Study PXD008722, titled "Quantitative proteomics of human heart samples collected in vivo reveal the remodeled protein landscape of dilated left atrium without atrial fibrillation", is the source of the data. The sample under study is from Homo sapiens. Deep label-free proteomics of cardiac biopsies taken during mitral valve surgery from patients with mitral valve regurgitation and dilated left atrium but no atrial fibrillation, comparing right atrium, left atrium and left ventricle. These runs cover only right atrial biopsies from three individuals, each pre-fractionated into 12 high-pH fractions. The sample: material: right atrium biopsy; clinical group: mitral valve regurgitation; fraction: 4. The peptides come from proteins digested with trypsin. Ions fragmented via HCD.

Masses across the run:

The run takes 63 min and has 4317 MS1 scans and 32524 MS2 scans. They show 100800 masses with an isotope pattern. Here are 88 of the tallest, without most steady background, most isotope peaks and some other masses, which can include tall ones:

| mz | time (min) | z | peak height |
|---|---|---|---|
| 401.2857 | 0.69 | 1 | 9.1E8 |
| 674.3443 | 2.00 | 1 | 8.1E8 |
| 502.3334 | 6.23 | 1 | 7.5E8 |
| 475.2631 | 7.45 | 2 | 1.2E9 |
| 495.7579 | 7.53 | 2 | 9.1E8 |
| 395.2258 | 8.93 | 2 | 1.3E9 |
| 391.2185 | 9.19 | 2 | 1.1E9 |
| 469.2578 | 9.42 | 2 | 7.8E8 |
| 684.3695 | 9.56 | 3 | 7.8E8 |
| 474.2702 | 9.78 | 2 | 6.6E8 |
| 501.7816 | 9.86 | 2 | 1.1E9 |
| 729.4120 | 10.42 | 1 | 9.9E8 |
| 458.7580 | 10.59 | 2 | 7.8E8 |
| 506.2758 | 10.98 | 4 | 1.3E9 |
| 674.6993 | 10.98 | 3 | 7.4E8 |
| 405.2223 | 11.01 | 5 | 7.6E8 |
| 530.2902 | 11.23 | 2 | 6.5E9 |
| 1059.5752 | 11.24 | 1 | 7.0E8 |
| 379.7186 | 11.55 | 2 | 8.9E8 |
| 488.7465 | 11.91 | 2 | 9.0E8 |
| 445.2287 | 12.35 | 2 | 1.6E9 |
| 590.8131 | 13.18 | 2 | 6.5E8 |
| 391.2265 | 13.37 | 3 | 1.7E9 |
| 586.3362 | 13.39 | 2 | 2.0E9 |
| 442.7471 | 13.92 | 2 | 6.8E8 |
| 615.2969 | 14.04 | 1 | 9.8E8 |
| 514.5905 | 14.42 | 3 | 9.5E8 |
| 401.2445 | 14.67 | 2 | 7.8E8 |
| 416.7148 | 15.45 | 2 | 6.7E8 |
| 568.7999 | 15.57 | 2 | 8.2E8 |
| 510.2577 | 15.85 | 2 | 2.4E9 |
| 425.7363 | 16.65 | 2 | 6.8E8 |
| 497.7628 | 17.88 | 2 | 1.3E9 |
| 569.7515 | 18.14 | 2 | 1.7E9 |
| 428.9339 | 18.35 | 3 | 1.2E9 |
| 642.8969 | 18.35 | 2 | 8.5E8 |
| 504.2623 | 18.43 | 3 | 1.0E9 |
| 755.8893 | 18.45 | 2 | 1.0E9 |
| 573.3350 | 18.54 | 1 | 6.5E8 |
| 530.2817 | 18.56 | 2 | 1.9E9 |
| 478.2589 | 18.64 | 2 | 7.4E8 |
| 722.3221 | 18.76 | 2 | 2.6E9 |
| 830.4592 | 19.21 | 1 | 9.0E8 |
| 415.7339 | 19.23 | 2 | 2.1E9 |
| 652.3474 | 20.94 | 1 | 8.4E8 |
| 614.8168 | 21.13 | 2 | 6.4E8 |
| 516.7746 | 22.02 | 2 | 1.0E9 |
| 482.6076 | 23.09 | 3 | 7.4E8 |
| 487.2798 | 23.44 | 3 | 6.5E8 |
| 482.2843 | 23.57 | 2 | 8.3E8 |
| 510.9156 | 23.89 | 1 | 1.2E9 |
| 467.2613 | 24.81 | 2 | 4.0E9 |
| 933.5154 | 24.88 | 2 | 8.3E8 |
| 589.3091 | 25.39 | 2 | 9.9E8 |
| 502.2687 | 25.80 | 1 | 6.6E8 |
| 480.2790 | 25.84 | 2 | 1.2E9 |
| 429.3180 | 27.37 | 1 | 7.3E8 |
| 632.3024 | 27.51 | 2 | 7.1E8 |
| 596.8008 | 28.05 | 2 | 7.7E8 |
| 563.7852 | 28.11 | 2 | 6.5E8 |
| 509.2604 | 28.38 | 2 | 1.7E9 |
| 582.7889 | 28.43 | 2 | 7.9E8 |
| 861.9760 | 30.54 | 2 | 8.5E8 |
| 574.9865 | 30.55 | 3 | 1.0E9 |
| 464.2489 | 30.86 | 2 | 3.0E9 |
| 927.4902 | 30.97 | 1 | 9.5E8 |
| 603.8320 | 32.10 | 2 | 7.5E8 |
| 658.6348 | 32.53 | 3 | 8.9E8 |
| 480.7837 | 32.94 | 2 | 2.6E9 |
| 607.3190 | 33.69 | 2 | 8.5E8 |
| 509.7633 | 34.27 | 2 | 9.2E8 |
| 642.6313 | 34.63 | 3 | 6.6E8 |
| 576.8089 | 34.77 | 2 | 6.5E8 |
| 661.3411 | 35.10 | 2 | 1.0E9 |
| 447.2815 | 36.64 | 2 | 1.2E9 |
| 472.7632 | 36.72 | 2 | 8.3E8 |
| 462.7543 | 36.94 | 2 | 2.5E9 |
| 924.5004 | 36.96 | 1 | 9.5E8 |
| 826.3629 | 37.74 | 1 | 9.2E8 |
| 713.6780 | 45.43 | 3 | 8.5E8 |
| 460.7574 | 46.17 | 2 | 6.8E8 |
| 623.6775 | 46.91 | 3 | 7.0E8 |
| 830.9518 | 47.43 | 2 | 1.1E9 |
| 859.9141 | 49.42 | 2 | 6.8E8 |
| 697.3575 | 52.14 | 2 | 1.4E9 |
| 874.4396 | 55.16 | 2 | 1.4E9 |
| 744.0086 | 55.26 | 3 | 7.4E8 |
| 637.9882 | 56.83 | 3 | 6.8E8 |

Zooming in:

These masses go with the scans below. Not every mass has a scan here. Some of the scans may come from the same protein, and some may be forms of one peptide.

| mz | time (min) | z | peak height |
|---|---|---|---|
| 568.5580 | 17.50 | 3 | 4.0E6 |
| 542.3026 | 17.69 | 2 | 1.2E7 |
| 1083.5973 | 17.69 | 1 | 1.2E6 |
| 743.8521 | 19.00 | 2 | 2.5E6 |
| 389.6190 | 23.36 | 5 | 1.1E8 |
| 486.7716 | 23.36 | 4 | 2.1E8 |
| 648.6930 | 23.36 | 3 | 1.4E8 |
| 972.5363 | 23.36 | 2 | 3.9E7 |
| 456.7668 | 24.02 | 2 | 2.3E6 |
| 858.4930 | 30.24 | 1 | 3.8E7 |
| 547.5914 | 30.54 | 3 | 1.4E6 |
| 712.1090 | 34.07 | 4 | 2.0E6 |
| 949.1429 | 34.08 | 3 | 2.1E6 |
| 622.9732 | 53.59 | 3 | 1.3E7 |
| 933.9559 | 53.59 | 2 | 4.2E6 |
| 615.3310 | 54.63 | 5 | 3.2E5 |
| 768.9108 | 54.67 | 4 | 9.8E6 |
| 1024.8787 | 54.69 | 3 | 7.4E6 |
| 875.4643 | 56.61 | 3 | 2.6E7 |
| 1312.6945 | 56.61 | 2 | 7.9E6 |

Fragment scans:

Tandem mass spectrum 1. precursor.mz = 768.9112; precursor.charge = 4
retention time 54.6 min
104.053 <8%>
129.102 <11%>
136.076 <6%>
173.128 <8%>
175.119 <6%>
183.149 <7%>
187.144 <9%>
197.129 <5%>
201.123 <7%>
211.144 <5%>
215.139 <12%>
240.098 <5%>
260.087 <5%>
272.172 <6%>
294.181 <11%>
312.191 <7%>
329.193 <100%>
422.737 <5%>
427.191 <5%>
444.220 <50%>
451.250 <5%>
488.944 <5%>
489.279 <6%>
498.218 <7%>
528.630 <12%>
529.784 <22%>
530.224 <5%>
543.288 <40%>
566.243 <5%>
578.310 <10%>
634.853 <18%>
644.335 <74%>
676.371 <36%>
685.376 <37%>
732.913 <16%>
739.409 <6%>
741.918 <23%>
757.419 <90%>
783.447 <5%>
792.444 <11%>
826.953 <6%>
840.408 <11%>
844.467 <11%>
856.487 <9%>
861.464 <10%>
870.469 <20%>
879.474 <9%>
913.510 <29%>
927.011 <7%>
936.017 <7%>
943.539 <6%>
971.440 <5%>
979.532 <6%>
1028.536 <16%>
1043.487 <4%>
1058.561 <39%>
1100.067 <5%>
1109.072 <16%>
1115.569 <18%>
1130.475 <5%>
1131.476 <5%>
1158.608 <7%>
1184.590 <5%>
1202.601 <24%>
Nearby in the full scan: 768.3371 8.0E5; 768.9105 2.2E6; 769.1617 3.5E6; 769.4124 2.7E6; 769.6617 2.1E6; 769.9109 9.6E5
Fragment assignments: 175.119 (y1), 272.172 (y2), 329.193 (y3), 444.220 (y4), 543.288 (y5), 644.335 (y6), 757.419 (y7), 856.487 (y8), 913.510 (y9), 1028.536 (y10), 1115.569 (y11), 1202.601 (y12), 844.467 (b7), 422.737 (b7^2+), 943.539 (b8), 1058.561 (b9), 529.784 (b9^2+), 578.310 (b10^2+), 634.853 (b11^2+), 685.376 (b12^2+), 741.918 (b13^2+), 792.444 (b14^2+), 528.630 (b14^3+), 879.474 (b16^2+), 936.017 (b17^2+), 979.532 (b18^2+), 1109.072 (b21^2+), 1158.608 (b22^2+), 427.191 (y4-NH3), 739.409 (y7-H2O), 1184.590 (y12-H2O), 676.371 (b12-H2O^2+), 732.913 (b13-H2O^2+), 826.953 (b15-H2O^2+), 870.469 (b16-H2O^2+), 927.011 (b17-H2O^2+), 1100.067 (b21-H2O^2+), 173.128 (SL-CO internal), 183.149 (IP-CO internal), 187.144 (LT-CO internal), 197.129 (LT-H2O internal), 201.123 (SL internal), 211.144 (IP internal), 215.139 (LT internal), 260.087 (SDG internal), 294.181 (PLT-H2O internal), 312.191 (PLT internal), 498.218 (PADVD internal), 136.076 (immonium Y)
Hits:
#1 KYRIPADVDPLTITSSLSSDGVLTVN[Deamidated]GPR [99%]
Protein: Alpha-crystallin B chain (CRYAB, P02511)

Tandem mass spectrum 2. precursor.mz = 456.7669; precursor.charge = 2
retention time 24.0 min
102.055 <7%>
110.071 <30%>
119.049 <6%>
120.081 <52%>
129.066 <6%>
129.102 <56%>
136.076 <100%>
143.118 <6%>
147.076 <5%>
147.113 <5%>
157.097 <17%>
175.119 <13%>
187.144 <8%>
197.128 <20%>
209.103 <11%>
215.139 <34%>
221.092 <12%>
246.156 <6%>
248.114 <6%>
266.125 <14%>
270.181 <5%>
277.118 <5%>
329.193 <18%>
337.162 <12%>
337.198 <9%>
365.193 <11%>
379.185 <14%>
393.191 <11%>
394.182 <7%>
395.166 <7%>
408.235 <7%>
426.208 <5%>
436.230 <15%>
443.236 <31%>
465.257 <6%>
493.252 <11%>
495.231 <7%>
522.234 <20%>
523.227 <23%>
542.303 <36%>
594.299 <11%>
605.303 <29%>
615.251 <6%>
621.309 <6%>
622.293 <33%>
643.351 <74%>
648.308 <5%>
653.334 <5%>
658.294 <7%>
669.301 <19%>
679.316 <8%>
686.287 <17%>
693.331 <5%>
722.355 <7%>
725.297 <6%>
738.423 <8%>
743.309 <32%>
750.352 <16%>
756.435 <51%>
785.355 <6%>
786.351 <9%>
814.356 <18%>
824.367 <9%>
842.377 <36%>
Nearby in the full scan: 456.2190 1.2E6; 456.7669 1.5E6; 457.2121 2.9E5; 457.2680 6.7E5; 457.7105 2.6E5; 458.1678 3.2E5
Fragment assignments: 175.119 (y1), 329.193 (y3), 443.236 (y4), 542.303 (y5), 643.351 (y6), 756.435 (y7), 157.097 (b2), 270.181 (b3), 426.208 (y4-NH3), 129.102 (a2)
Hits:
#1 GVLTVNGPR [99%]
Protein: Alpha-crystallin B chain (CRYAB, P02511)

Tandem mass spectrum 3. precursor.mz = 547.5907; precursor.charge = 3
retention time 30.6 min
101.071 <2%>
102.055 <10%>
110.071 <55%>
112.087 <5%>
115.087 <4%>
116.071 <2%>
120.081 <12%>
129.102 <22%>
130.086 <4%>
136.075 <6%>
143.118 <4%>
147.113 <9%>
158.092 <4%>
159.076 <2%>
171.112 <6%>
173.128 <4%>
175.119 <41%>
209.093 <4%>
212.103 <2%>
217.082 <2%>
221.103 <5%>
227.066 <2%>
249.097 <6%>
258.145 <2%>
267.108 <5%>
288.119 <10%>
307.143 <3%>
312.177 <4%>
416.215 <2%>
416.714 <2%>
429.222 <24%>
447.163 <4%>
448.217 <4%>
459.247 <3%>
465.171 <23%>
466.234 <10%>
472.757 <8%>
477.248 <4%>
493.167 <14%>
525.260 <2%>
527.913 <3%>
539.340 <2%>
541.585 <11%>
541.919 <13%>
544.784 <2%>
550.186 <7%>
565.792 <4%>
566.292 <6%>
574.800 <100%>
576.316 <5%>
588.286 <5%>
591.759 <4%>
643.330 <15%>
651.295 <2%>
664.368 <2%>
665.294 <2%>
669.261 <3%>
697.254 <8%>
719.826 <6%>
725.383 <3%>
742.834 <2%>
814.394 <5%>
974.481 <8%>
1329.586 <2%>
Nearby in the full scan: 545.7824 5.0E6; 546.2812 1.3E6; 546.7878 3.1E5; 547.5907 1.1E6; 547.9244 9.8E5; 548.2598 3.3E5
Fragment assignments: 175.119 (y1), 312.177 (y2), 459.247 (y3), 588.286 (y4), 416.215 (y6^2+), 472.757 (y7^2+), 574.800 (y9^2+), 643.330 (y10^2+), 429.222 (y10^3+), 227.066 (b2), 493.167 (b4), 550.186 (b5), 697.254 (b6), 591.759 (b10^2+), 1329.586 (b11), 665.294 (b11^2+), 158.092 (y1-NH3), 814.394 (y6-NH3), 565.792 (y9-H2O^2+), 566.292 (y9-NH3^2+), 465.171 (a4), 669.261 (a6), 541.585 (precursor-H2O^3+), 541.919 (precursor-NH3^3+), 249.097 (EH-H2O internal), 267.108 (EH internal), 101.071 (immonium Q), 102.055 (immonium E), 110.071 (immonium H), 112.087 (immonium R-NH3), 120.081 (immonium F), 416.714 (y6^2+ iso1)
Hits:
#1 [Gln->pyro-Glu]-QDEHGFISREFHR [99%]
Protein: Alpha-crystallin B chain (CRYAB, P02511)

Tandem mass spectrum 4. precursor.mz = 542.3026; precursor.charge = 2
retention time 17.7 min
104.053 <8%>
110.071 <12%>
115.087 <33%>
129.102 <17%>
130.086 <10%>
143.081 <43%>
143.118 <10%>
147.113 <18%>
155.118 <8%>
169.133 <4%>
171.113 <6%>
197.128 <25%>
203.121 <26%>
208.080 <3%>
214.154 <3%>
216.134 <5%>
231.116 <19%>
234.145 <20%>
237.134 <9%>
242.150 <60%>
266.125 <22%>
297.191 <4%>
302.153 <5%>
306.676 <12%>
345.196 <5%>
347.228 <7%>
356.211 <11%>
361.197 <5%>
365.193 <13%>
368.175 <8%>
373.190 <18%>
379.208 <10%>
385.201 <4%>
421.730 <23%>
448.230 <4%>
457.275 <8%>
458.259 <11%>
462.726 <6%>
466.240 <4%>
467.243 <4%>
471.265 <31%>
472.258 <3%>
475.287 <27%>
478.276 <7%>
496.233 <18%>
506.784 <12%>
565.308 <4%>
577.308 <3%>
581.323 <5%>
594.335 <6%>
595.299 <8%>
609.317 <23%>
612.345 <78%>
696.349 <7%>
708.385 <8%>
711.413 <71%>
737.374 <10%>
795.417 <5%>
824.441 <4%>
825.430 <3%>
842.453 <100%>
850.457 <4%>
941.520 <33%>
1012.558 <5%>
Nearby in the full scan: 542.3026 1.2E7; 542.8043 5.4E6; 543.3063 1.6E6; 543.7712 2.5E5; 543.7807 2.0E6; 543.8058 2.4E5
Fragment assignments: 147.113 (y1), 234.145 (y2), 347.228 (y3), 475.287 (y4), 612.345 (y5), 306.676 (y5^2+), 711.413 (y6), 356.211 (y6^2+), 842.453 (y7), 421.730 (y7^2+), 941.520 (y8), 471.265 (y8^2+), 1012.558 (y9), 506.784 (y9^2+), 143.081 (b2), 242.150 (b3), 373.190 (b4), 472.258 (b5), 609.317 (b6), 737.374 (b7), 850.457 (b8), 129.102 (y1-H2O), 130.086 (y1-NH3), 216.134 (y2-H2O), 457.275 (y4-H2O), 458.259 (y4-NH3), 594.335 (y5-H2O), 824.441 (y7-H2O), 825.430 (y7-NH3), 115.087 (a2), 214.154 (a3), 345.196 (a4), 581.323 (a6), 143.118 (AV-CO internal), 171.113 (AV internal), 203.121 (VM-CO internal), 231.116 (VM internal), 237.134 (VH internal), 266.125 (HQ internal), 302.153 (AVM internal), 365.193 (VHQ internal), 368.175 (MVH internal), 379.208 (HQL internal), 466.240 (HQLS internal), 467.243 (VMVH internal), 478.276 (VHQL internal), 496.233 (MVHQ internal), 104.053 (immonium M), 110.071 (immonium H)
Hits:
#1 AAVMVHQLSK [99%]
Protein: Catenin beta-1 (CTNNB1, P35222)

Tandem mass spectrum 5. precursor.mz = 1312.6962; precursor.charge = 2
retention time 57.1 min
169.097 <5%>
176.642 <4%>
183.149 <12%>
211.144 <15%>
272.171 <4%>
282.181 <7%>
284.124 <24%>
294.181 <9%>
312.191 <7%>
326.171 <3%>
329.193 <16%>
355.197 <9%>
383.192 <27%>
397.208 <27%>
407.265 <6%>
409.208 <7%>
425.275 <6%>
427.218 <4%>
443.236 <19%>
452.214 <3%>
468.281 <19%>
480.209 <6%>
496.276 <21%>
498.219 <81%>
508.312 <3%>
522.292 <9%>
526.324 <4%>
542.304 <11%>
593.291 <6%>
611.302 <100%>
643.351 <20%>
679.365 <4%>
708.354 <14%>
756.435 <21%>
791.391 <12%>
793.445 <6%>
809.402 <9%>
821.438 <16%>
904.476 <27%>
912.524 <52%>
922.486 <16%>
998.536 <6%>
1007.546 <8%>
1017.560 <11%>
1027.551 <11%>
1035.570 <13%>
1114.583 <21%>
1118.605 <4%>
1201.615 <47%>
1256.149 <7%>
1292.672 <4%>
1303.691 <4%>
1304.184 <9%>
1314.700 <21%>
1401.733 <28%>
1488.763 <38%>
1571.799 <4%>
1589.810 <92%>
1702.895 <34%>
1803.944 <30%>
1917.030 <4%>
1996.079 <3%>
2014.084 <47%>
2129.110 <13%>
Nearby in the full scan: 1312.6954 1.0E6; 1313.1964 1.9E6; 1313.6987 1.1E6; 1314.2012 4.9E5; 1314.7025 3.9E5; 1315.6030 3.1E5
Compared with scan 2, the neutral mass is about 1711.86 Da heavier. The peaks in common include scan 2's y3, y4, y5, y6 and y7.
Fragment assignments: 272.171 (y2), 329.193 (y3), 443.236 (y4), 542.304 (y5), 643.351 (y6), 756.435 (y7), 912.524 (y9), 1027.551 (y10), 1114.583 (y11), 1201.615 (y12), 1314.700 (y13), 1401.733 (y14), 1488.763 (y15), 1589.810 (y16), 1702.895 (y17), 1803.944 (y18), 1917.030 (y19), 2014.084 (y20), 1007.546 (y20^2+), 2129.110 (y21), 1256.149 (y25^2+), 211.144 (b2), 282.181 (b3), 397.208 (b4), 496.276 (b5), 611.302 (b6), 708.354 (b7), 821.438 (b8), 922.486 (b9), 1035.570 (b10), 1571.799 (y16-H2O), 1996.079 (y20-H2O), 998.536 (y20-H2O^2+), 593.291 (b6-H2O), 904.476 (b9-H2O), 1017.560 (b10-H2O), 1118.605 (b11-H2O), 1292.672 (b13-H2O), 183.149 (a2), 468.281 (a5), 793.445 (a8), 1303.691 (precursor-H2O^2+), 1304.184 (precursor-NH3^2+), 169.097 (PA internal), 284.124 (PAD internal), 294.181 (PLT-H2O internal), 312.191 (PLT internal), 326.171 (DPL internal), 383.192 (PADV internal), 425.275 (PLTI internal), 427.218 (DPLT internal), 498.219 (PADVD internal), 526.324 (PLTIT internal)
Hits:
#1 IPADVDPLTITSSLSSDGVLTVNGPR [99%]
Protein: Alpha-crystallin B chain (CRYAB, P02511)

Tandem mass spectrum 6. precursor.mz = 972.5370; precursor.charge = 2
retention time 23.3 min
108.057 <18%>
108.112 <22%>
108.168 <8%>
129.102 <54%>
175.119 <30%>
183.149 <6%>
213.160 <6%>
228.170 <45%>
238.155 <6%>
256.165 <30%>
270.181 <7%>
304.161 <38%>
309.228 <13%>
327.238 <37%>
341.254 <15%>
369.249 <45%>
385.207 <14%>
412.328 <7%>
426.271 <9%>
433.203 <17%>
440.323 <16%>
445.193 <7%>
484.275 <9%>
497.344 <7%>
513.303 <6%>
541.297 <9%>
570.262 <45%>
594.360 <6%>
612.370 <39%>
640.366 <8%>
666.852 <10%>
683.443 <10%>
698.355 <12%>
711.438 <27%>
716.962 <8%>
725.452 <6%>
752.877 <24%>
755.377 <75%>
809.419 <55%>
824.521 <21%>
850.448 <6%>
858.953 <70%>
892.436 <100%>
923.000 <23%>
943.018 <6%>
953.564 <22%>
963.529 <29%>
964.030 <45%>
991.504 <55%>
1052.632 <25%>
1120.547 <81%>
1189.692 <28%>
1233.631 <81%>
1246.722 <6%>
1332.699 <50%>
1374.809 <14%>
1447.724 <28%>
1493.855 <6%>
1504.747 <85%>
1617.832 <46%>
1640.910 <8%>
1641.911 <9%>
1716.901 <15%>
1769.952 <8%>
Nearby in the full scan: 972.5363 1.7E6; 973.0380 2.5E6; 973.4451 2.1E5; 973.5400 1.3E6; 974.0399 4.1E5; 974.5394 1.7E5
Fragment assignments: 175.119 (y1), 304.161 (y2), 433.203 (y3), 570.262 (y4), 698.355 (y5), 755.377 (y6), 892.436 (y7), 991.504 (y8), 1120.547 (y9), 1233.631 (y10), 1332.699 (y11), 666.852 (y11^2+), 1447.724 (y12), 1504.747 (y13), 752.877 (y13^2+), 1617.832 (y14), 809.419 (y14^2+), 1716.901 (y15), 858.953 (y15^2+), 923.000 (y16^2+), 228.170 (b2), 327.238 (b3), 440.323 (b4), 497.344 (b5), 612.370 (b6), 711.438 (b7), 824.521 (b8), 953.564 (b9), 1052.632 (b10), 1189.692 (b11), 1246.722 (b12), 1374.809 (b13), 1640.910 (b15), 1769.952 (b16), 850.448 (y15-NH3^2+), 309.228 (b3-H2O), 594.360 (b6-H2O), 1493.855 (b14-H2O), 412.328 (a4), 683.443 (a7), 963.529 (precursor-H2O^2+), 964.030 (precursor-NH3^2+), 213.160 (VL internal), 270.181 (VLG internal), 341.254 (KVL internal), 385.207 (VLGD internal), 1641.911 (b15 iso1)
Hits:
#1 VKVLGDVIEVHGKHEER [99%]
Protein: Alpha-crystallin B chain (CRYAB, P02511)

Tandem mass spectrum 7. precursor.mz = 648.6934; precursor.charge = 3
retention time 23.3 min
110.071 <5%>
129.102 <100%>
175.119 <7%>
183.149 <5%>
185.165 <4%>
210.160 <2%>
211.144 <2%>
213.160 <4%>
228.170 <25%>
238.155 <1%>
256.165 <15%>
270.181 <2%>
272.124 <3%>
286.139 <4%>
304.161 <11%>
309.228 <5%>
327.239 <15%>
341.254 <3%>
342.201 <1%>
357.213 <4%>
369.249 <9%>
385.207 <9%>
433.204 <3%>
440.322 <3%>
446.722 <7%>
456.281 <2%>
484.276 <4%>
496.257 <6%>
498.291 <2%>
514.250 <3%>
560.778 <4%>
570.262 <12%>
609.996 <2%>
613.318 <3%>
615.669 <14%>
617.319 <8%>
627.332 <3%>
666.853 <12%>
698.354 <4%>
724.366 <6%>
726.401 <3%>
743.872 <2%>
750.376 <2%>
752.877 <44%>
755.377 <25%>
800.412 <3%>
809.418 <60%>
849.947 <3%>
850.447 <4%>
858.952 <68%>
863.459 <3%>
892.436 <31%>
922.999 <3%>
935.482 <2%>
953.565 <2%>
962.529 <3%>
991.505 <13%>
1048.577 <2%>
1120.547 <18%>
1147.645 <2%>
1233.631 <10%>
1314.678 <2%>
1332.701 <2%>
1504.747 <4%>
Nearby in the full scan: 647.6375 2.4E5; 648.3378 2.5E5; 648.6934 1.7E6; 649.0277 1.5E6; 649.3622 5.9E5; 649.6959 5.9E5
Same neutral mass as scan 6, in a different charge state and at about the same time. Shared peaks include that scan's y10, y11, y11^2+, y13, y13^2+, y14^2+, y15^2+ and y16^2+.
Fragment assignments: 175.119 (y1), 304.161 (y2), 433.204 (y3), 570.262 (y4), 698.354 (y5), 755.377 (y6), 892.436 (y7), 446.722 (y7^2+), 991.505 (y8), 496.257 (y8^2+), 1120.547 (y9), 560.778 (y9^2+), 1233.631 (y10), 617.319 (y10^2+), 1332.701 (y11), 666.853 (y11^2+), 724.366 (y12^2+), 1504.747 (y13), 752.877 (y13^2+), 809.418 (y14^2+), 858.952 (y15^2+), 922.999 (y16^2+), 615.669 (y16^3+), 228.170 (b2), 327.239 (b3), 440.322 (b4), 953.565 (b9), 1314.678 (y11-H2O), 743.872 (y13-H2O^2+), 800.412 (y14-H2O^2+), 849.947 (y15-H2O^2+), 850.447 (y15-NH3^2+), 210.160 (b2-H2O), 211.144 (b2-NH3), 309.228 (b3-H2O), 185.165 (VL-CO internal), 213.160 (VL internal), 270.181 (VLG internal), 272.124 (GDV internal), 286.139 (LGD internal), 341.254 (KVL internal), 342.201 (VIE internal), 385.207 (VLGD internal), 110.071 (immonium H)
Hits:
#1 VKVLGDVIEVHGKHEER [99%]
Protein: Alpha-crystallin B chain (CRYAB, P02511)

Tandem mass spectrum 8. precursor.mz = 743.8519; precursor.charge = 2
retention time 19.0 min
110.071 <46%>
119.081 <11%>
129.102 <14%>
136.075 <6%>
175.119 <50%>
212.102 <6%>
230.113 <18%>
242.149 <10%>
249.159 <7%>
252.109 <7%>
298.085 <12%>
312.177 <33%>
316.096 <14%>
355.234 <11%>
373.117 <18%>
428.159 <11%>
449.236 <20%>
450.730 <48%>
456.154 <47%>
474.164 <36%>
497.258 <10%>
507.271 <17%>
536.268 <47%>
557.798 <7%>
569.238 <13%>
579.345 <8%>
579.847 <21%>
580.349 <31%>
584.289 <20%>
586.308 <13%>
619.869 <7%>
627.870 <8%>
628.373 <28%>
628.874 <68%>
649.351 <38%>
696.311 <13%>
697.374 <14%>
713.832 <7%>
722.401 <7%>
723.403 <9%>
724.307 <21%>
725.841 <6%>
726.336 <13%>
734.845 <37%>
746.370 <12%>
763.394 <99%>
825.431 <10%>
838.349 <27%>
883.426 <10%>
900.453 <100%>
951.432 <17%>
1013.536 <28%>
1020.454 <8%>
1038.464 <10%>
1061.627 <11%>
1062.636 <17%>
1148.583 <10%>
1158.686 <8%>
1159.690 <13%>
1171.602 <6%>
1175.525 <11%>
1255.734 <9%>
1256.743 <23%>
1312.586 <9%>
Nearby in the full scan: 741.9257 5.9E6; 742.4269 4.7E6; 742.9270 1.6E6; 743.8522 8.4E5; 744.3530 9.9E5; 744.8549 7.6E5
Fragment assignments: 175.119 (y1), 312.177 (y2), 449.236 (y3), 536.268 (y4), 649.351 (y5), 763.394 (y6), 900.453 (y7), 450.730 (y7^2+), 1013.536 (y8), 507.271 (y8^2+), 557.798 (y9^2+), 1171.602 (y10), 586.308 (y10^2+), 316.096 (b3), 373.117 (b4), 474.164 (b5), 724.307 (b7), 838.349 (b8), 951.432 (b9), 1038.464 (b10), 1175.525 (b11), 1312.586 (b12), 746.370 (y6-NH3), 883.426 (y7-NH3), 298.085 (b3-H2O), 456.154 (b5-H2O), 569.238 (b6-H2O), 1020.454 (b10-H2O), 696.311 (a7), 734.845 (precursor-H2O^2+), 212.102 (TAG-H2O internal), 230.113 (TAG internal), 252.109 (HN internal), 110.071 (immonium H)
Hits:
#1 C[Pyro-carbamidomethyl]TAGTLHNLSHHR [70%]
Protein: Catenin beta-1 (CTNNB1, P35222), if the peptide is right

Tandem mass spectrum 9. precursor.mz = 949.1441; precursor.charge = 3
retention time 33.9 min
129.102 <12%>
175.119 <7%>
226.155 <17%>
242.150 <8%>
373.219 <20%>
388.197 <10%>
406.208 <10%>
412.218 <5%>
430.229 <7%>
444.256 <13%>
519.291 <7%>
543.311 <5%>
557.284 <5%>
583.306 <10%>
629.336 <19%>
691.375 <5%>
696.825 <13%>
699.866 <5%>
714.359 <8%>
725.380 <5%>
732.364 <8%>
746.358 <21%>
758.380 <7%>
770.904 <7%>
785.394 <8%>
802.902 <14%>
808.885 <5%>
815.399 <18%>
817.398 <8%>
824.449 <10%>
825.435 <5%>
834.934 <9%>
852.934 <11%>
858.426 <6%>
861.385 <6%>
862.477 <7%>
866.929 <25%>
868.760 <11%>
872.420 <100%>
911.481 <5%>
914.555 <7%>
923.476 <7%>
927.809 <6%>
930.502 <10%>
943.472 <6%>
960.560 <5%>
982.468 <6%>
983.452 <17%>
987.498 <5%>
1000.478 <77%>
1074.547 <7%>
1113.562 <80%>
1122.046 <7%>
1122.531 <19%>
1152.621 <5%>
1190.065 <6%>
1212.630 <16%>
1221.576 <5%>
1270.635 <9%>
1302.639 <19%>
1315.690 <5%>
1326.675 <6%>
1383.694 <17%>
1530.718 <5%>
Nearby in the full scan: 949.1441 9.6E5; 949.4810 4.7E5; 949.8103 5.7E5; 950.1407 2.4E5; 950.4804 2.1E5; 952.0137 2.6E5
Fragment assignments: 175.119 (y1), 373.219 (y3), 444.256 (y4), 629.336 (y6), 758.380 (y7), 815.399 (y8), 872.420 (y9), 1000.478 (y10), 1113.562 (y11), 557.284 (y11^2+), 1212.630 (y12), 1326.675 (y13), 1383.694 (y14), 1530.718 (y15), 1190.065 (y22^2+), 1302.639 (y24^2+), 868.760 (y24^3+), 242.150 (b3), 725.380 (b7), 824.449 (b8), 1152.621 (b11), 1315.690 (b12), 817.398 (b15^2+), 866.929 (b16^2+), 923.476 (b17^2+), 987.498 (b18^2+), 982.468 (y10-H2O), 983.452 (y10-NH3), 1270.635 (y24-CH4SO^2+), 808.885 (b15-NH3^2+), 858.426 (b16-NH3^2+), 927.809 (precursor-CH4SO^3+), 943.472 (precursor-NH3^3+), 226.155 (PK internal), 583.306 (PKEEV internal)
Hits:
#1 AGIPKEEVKEAYM[Oxidation]GNVLQGGEGQAPTR [99%]
Protein: Acetyl-CoA acetyltransferase, mitochondrial (ACAT1, P24752)

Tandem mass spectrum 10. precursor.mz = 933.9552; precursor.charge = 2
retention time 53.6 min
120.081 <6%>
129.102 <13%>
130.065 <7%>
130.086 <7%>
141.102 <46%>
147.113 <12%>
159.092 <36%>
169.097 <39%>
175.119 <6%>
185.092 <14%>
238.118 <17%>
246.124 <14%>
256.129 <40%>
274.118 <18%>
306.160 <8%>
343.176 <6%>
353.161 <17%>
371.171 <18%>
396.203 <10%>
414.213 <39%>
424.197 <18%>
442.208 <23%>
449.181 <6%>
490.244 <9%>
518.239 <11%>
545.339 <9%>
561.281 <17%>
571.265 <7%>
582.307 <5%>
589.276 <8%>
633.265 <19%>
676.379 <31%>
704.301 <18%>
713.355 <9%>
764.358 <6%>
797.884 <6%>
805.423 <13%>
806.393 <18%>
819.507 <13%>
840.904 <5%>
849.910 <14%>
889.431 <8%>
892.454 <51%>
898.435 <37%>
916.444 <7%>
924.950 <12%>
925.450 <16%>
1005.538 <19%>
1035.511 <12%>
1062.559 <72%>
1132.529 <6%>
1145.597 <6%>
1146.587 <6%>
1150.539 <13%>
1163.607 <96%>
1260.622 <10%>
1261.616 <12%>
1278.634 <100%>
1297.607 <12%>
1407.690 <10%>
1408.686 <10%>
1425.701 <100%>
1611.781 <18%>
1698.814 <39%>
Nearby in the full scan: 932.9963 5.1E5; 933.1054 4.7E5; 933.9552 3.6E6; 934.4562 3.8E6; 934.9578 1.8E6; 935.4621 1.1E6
Fragment assignments: 147.113 (y1), 545.339 (y4), 676.379 (y5), 805.423 (y6), 892.454 (y7), 1005.538 (y8), 1062.559 (y9), 1163.607 (y10), 582.307 (y10^2+), 1278.634 (y11), 1425.701 (y12), 713.355 (y12^2+), 1611.781 (y13), 806.393 (y13^2+), 1698.814 (y14), 849.910 (y14^2+), 898.435 (y15^2+), 169.097 (b2), 256.129 (b3), 442.208 (b4), 589.276 (b5), 704.301 (b6), 129.102 (y1-H2O), 130.086 (y1-NH3), 1145.597 (y10-H2O), 1146.587 (y10-NH3), 1260.622 (y11-H2O), 1261.616 (y11-NH3), 1407.690 (y12-H2O), 1408.686 (y12-NH3), 797.884 (y13-NH3^2+), 840.904 (y14-H2O^2+), 889.431 (y15-H2O^2+), 238.118 (b3-H2O), 424.197 (b4-H2O), 571.265 (b5-H2O), 141.102 (a2), 414.213 (a4), 561.281 (a5), 924.950 (precursor-H2O^2+), 925.450 (precursor-NH3^2+), 185.092 (PS internal), 246.124 (SW-CO internal), 274.118 (SW internal), 353.161 (PSW-H2O internal), 371.171 (PSW internal), 449.181 (WFD internal), 518.239 (PSWF internal), 633.265 (PSWFD internal), 120.081 (immonium F), 159.092 (immonium W)
Hits:
#1 APSWFDTGLSEMRLEK [99%]
Protein: Alpha-crystallin B chain (CRYAB, P02511)

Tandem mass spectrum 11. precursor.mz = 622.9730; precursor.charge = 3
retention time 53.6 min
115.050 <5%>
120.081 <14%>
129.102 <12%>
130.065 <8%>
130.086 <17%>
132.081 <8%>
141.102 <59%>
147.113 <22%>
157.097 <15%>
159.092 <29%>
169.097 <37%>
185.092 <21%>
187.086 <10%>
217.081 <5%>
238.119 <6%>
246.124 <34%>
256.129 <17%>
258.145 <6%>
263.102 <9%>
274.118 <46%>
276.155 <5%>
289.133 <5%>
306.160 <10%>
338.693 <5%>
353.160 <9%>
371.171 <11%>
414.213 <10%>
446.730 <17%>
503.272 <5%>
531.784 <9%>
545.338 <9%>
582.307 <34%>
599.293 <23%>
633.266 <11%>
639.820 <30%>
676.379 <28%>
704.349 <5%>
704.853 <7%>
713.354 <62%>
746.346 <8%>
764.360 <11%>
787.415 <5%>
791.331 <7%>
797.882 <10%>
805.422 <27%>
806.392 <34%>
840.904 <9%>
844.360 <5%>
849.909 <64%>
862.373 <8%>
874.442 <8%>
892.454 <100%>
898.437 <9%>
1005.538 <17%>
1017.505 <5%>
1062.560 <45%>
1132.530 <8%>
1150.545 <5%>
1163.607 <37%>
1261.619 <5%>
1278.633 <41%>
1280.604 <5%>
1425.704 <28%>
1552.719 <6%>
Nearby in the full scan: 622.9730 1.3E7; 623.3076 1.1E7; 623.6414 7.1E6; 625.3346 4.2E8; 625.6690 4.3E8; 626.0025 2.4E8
The same neutral mass as scan 10, in a different charge state and at about the same time. Recurring here: that scan's y10, y10^2+, y11, y12, y12^2+, y13^2+, y14^2+ and y15^2+.
Fragment assignments: 147.113 (y1), 276.155 (y2), 545.338 (y4), 676.379 (y5), 338.693 (y5^2+), 805.422 (y6), 892.454 (y7), 446.730 (y7^2+), 1005.538 (y8), 503.272 (y8^2+), 1062.560 (y9), 531.784 (y9^2+), 1163.607 (y10), 582.307 (y10^2+), 1278.633 (y11), 639.820 (y11^2+), 1425.704 (y12), 713.354 (y12^2+), 806.392 (y13^2+), 849.909 (y14^2+), 898.437 (y15^2+), 599.293 (y15^3+), 169.097 (b2), 256.129 (b3), 862.373 (b8), 129.102 (y1-H2O), 130.086 (y1-NH3), 258.145 (y2-H2O), 787.415 (y6-H2O), 874.442 (y7-H2O), 704.349 (y12-H2O^2+), 797.882 (y13-NH3^2+), 840.904 (y14-H2O^2+), 238.119 (b3-H2O), 844.360 (b8-H2O), 141.102 (a2), 157.097 (PS-CO internal), 185.092 (PS internal), 217.081 (DT internal), 246.124 (SW-CO internal), 263.102 (FD internal), 274.118 (SW internal), 353.160 (PSW-H2O internal), 371.171 (PSW internal), 633.266 (PSWFD internal), 120.081 (immonium F), 159.092 (immonium W), 704.853 (y12-H2O^2+ iso1)
Hits:
#1 APSWFDTGLSEMRLEK [99%]
Protein: Alpha-crystallin B chain (CRYAB, P02511)

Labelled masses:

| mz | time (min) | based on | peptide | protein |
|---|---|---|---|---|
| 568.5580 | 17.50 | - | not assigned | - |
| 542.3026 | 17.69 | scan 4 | AAVMVHQLSK | CTNNB1 |
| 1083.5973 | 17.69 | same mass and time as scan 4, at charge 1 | AAVMVHQLSK | CTNNB1 |
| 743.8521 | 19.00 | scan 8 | C[Pyro-carbamidomethyl]TAGTLHNLSHHR (uncertain) | CTNNB1, if the peptide is right |
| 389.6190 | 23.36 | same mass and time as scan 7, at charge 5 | VKVLGDVIEVHGKHEER | CRYAB |
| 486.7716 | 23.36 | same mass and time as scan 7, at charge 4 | VKVLGDVIEVHGKHEER | CRYAB |
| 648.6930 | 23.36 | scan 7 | VKVLGDVIEVHGKHEER | CRYAB |
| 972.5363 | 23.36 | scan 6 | VKVLGDVIEVHGKHEER | CRYAB |
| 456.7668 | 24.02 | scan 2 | GVLTVNGPR | CRYAB |
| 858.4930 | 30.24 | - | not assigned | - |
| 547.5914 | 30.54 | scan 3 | [Gln->pyro-Glu]-QDEHGFISREFHR | CRYAB |
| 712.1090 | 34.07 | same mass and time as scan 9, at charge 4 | AGIPKEEVKEAYM[Oxidation]GNVLQGGEGQAPTR | ACAT1 |
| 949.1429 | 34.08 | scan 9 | AGIPKEEVKEAYM[Oxidation]GNVLQGGEGQAPTR | ACAT1 |
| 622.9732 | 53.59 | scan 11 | APSWFDTGLSEMRLEK | CRYAB |
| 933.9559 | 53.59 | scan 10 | APSWFDTGLSEMRLEK | CRYAB |
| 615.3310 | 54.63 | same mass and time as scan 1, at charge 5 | KYRIPADVDPLTITSSLSSDGVLTVN[Deamidated]GPR | CRYAB |
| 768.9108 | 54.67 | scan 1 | KYRIPADVDPLTITSSLSSDGVLTVN[Deamidated]GPR | CRYAB |
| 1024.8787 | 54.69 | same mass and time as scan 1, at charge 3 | KYRIPADVDPLTITSSLSSDGVLTVN[Deamidated]GPR | CRYAB |
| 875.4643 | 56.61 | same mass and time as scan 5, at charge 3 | IPADVDPLTITSSLSSDGVLTVNGPR | CRYAB |
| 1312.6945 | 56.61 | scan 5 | IPADVDPLTITSSLSSDGVLTVNGPR | CRYAB |

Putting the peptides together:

- Scans 1, 2, 3, 5, 6, 7, 10 and 11: 6 peptides of Alpha-crystallin B chain (CRYAB, P02511). These scans cover residues 57-72 and 91-149 of its 175 residues.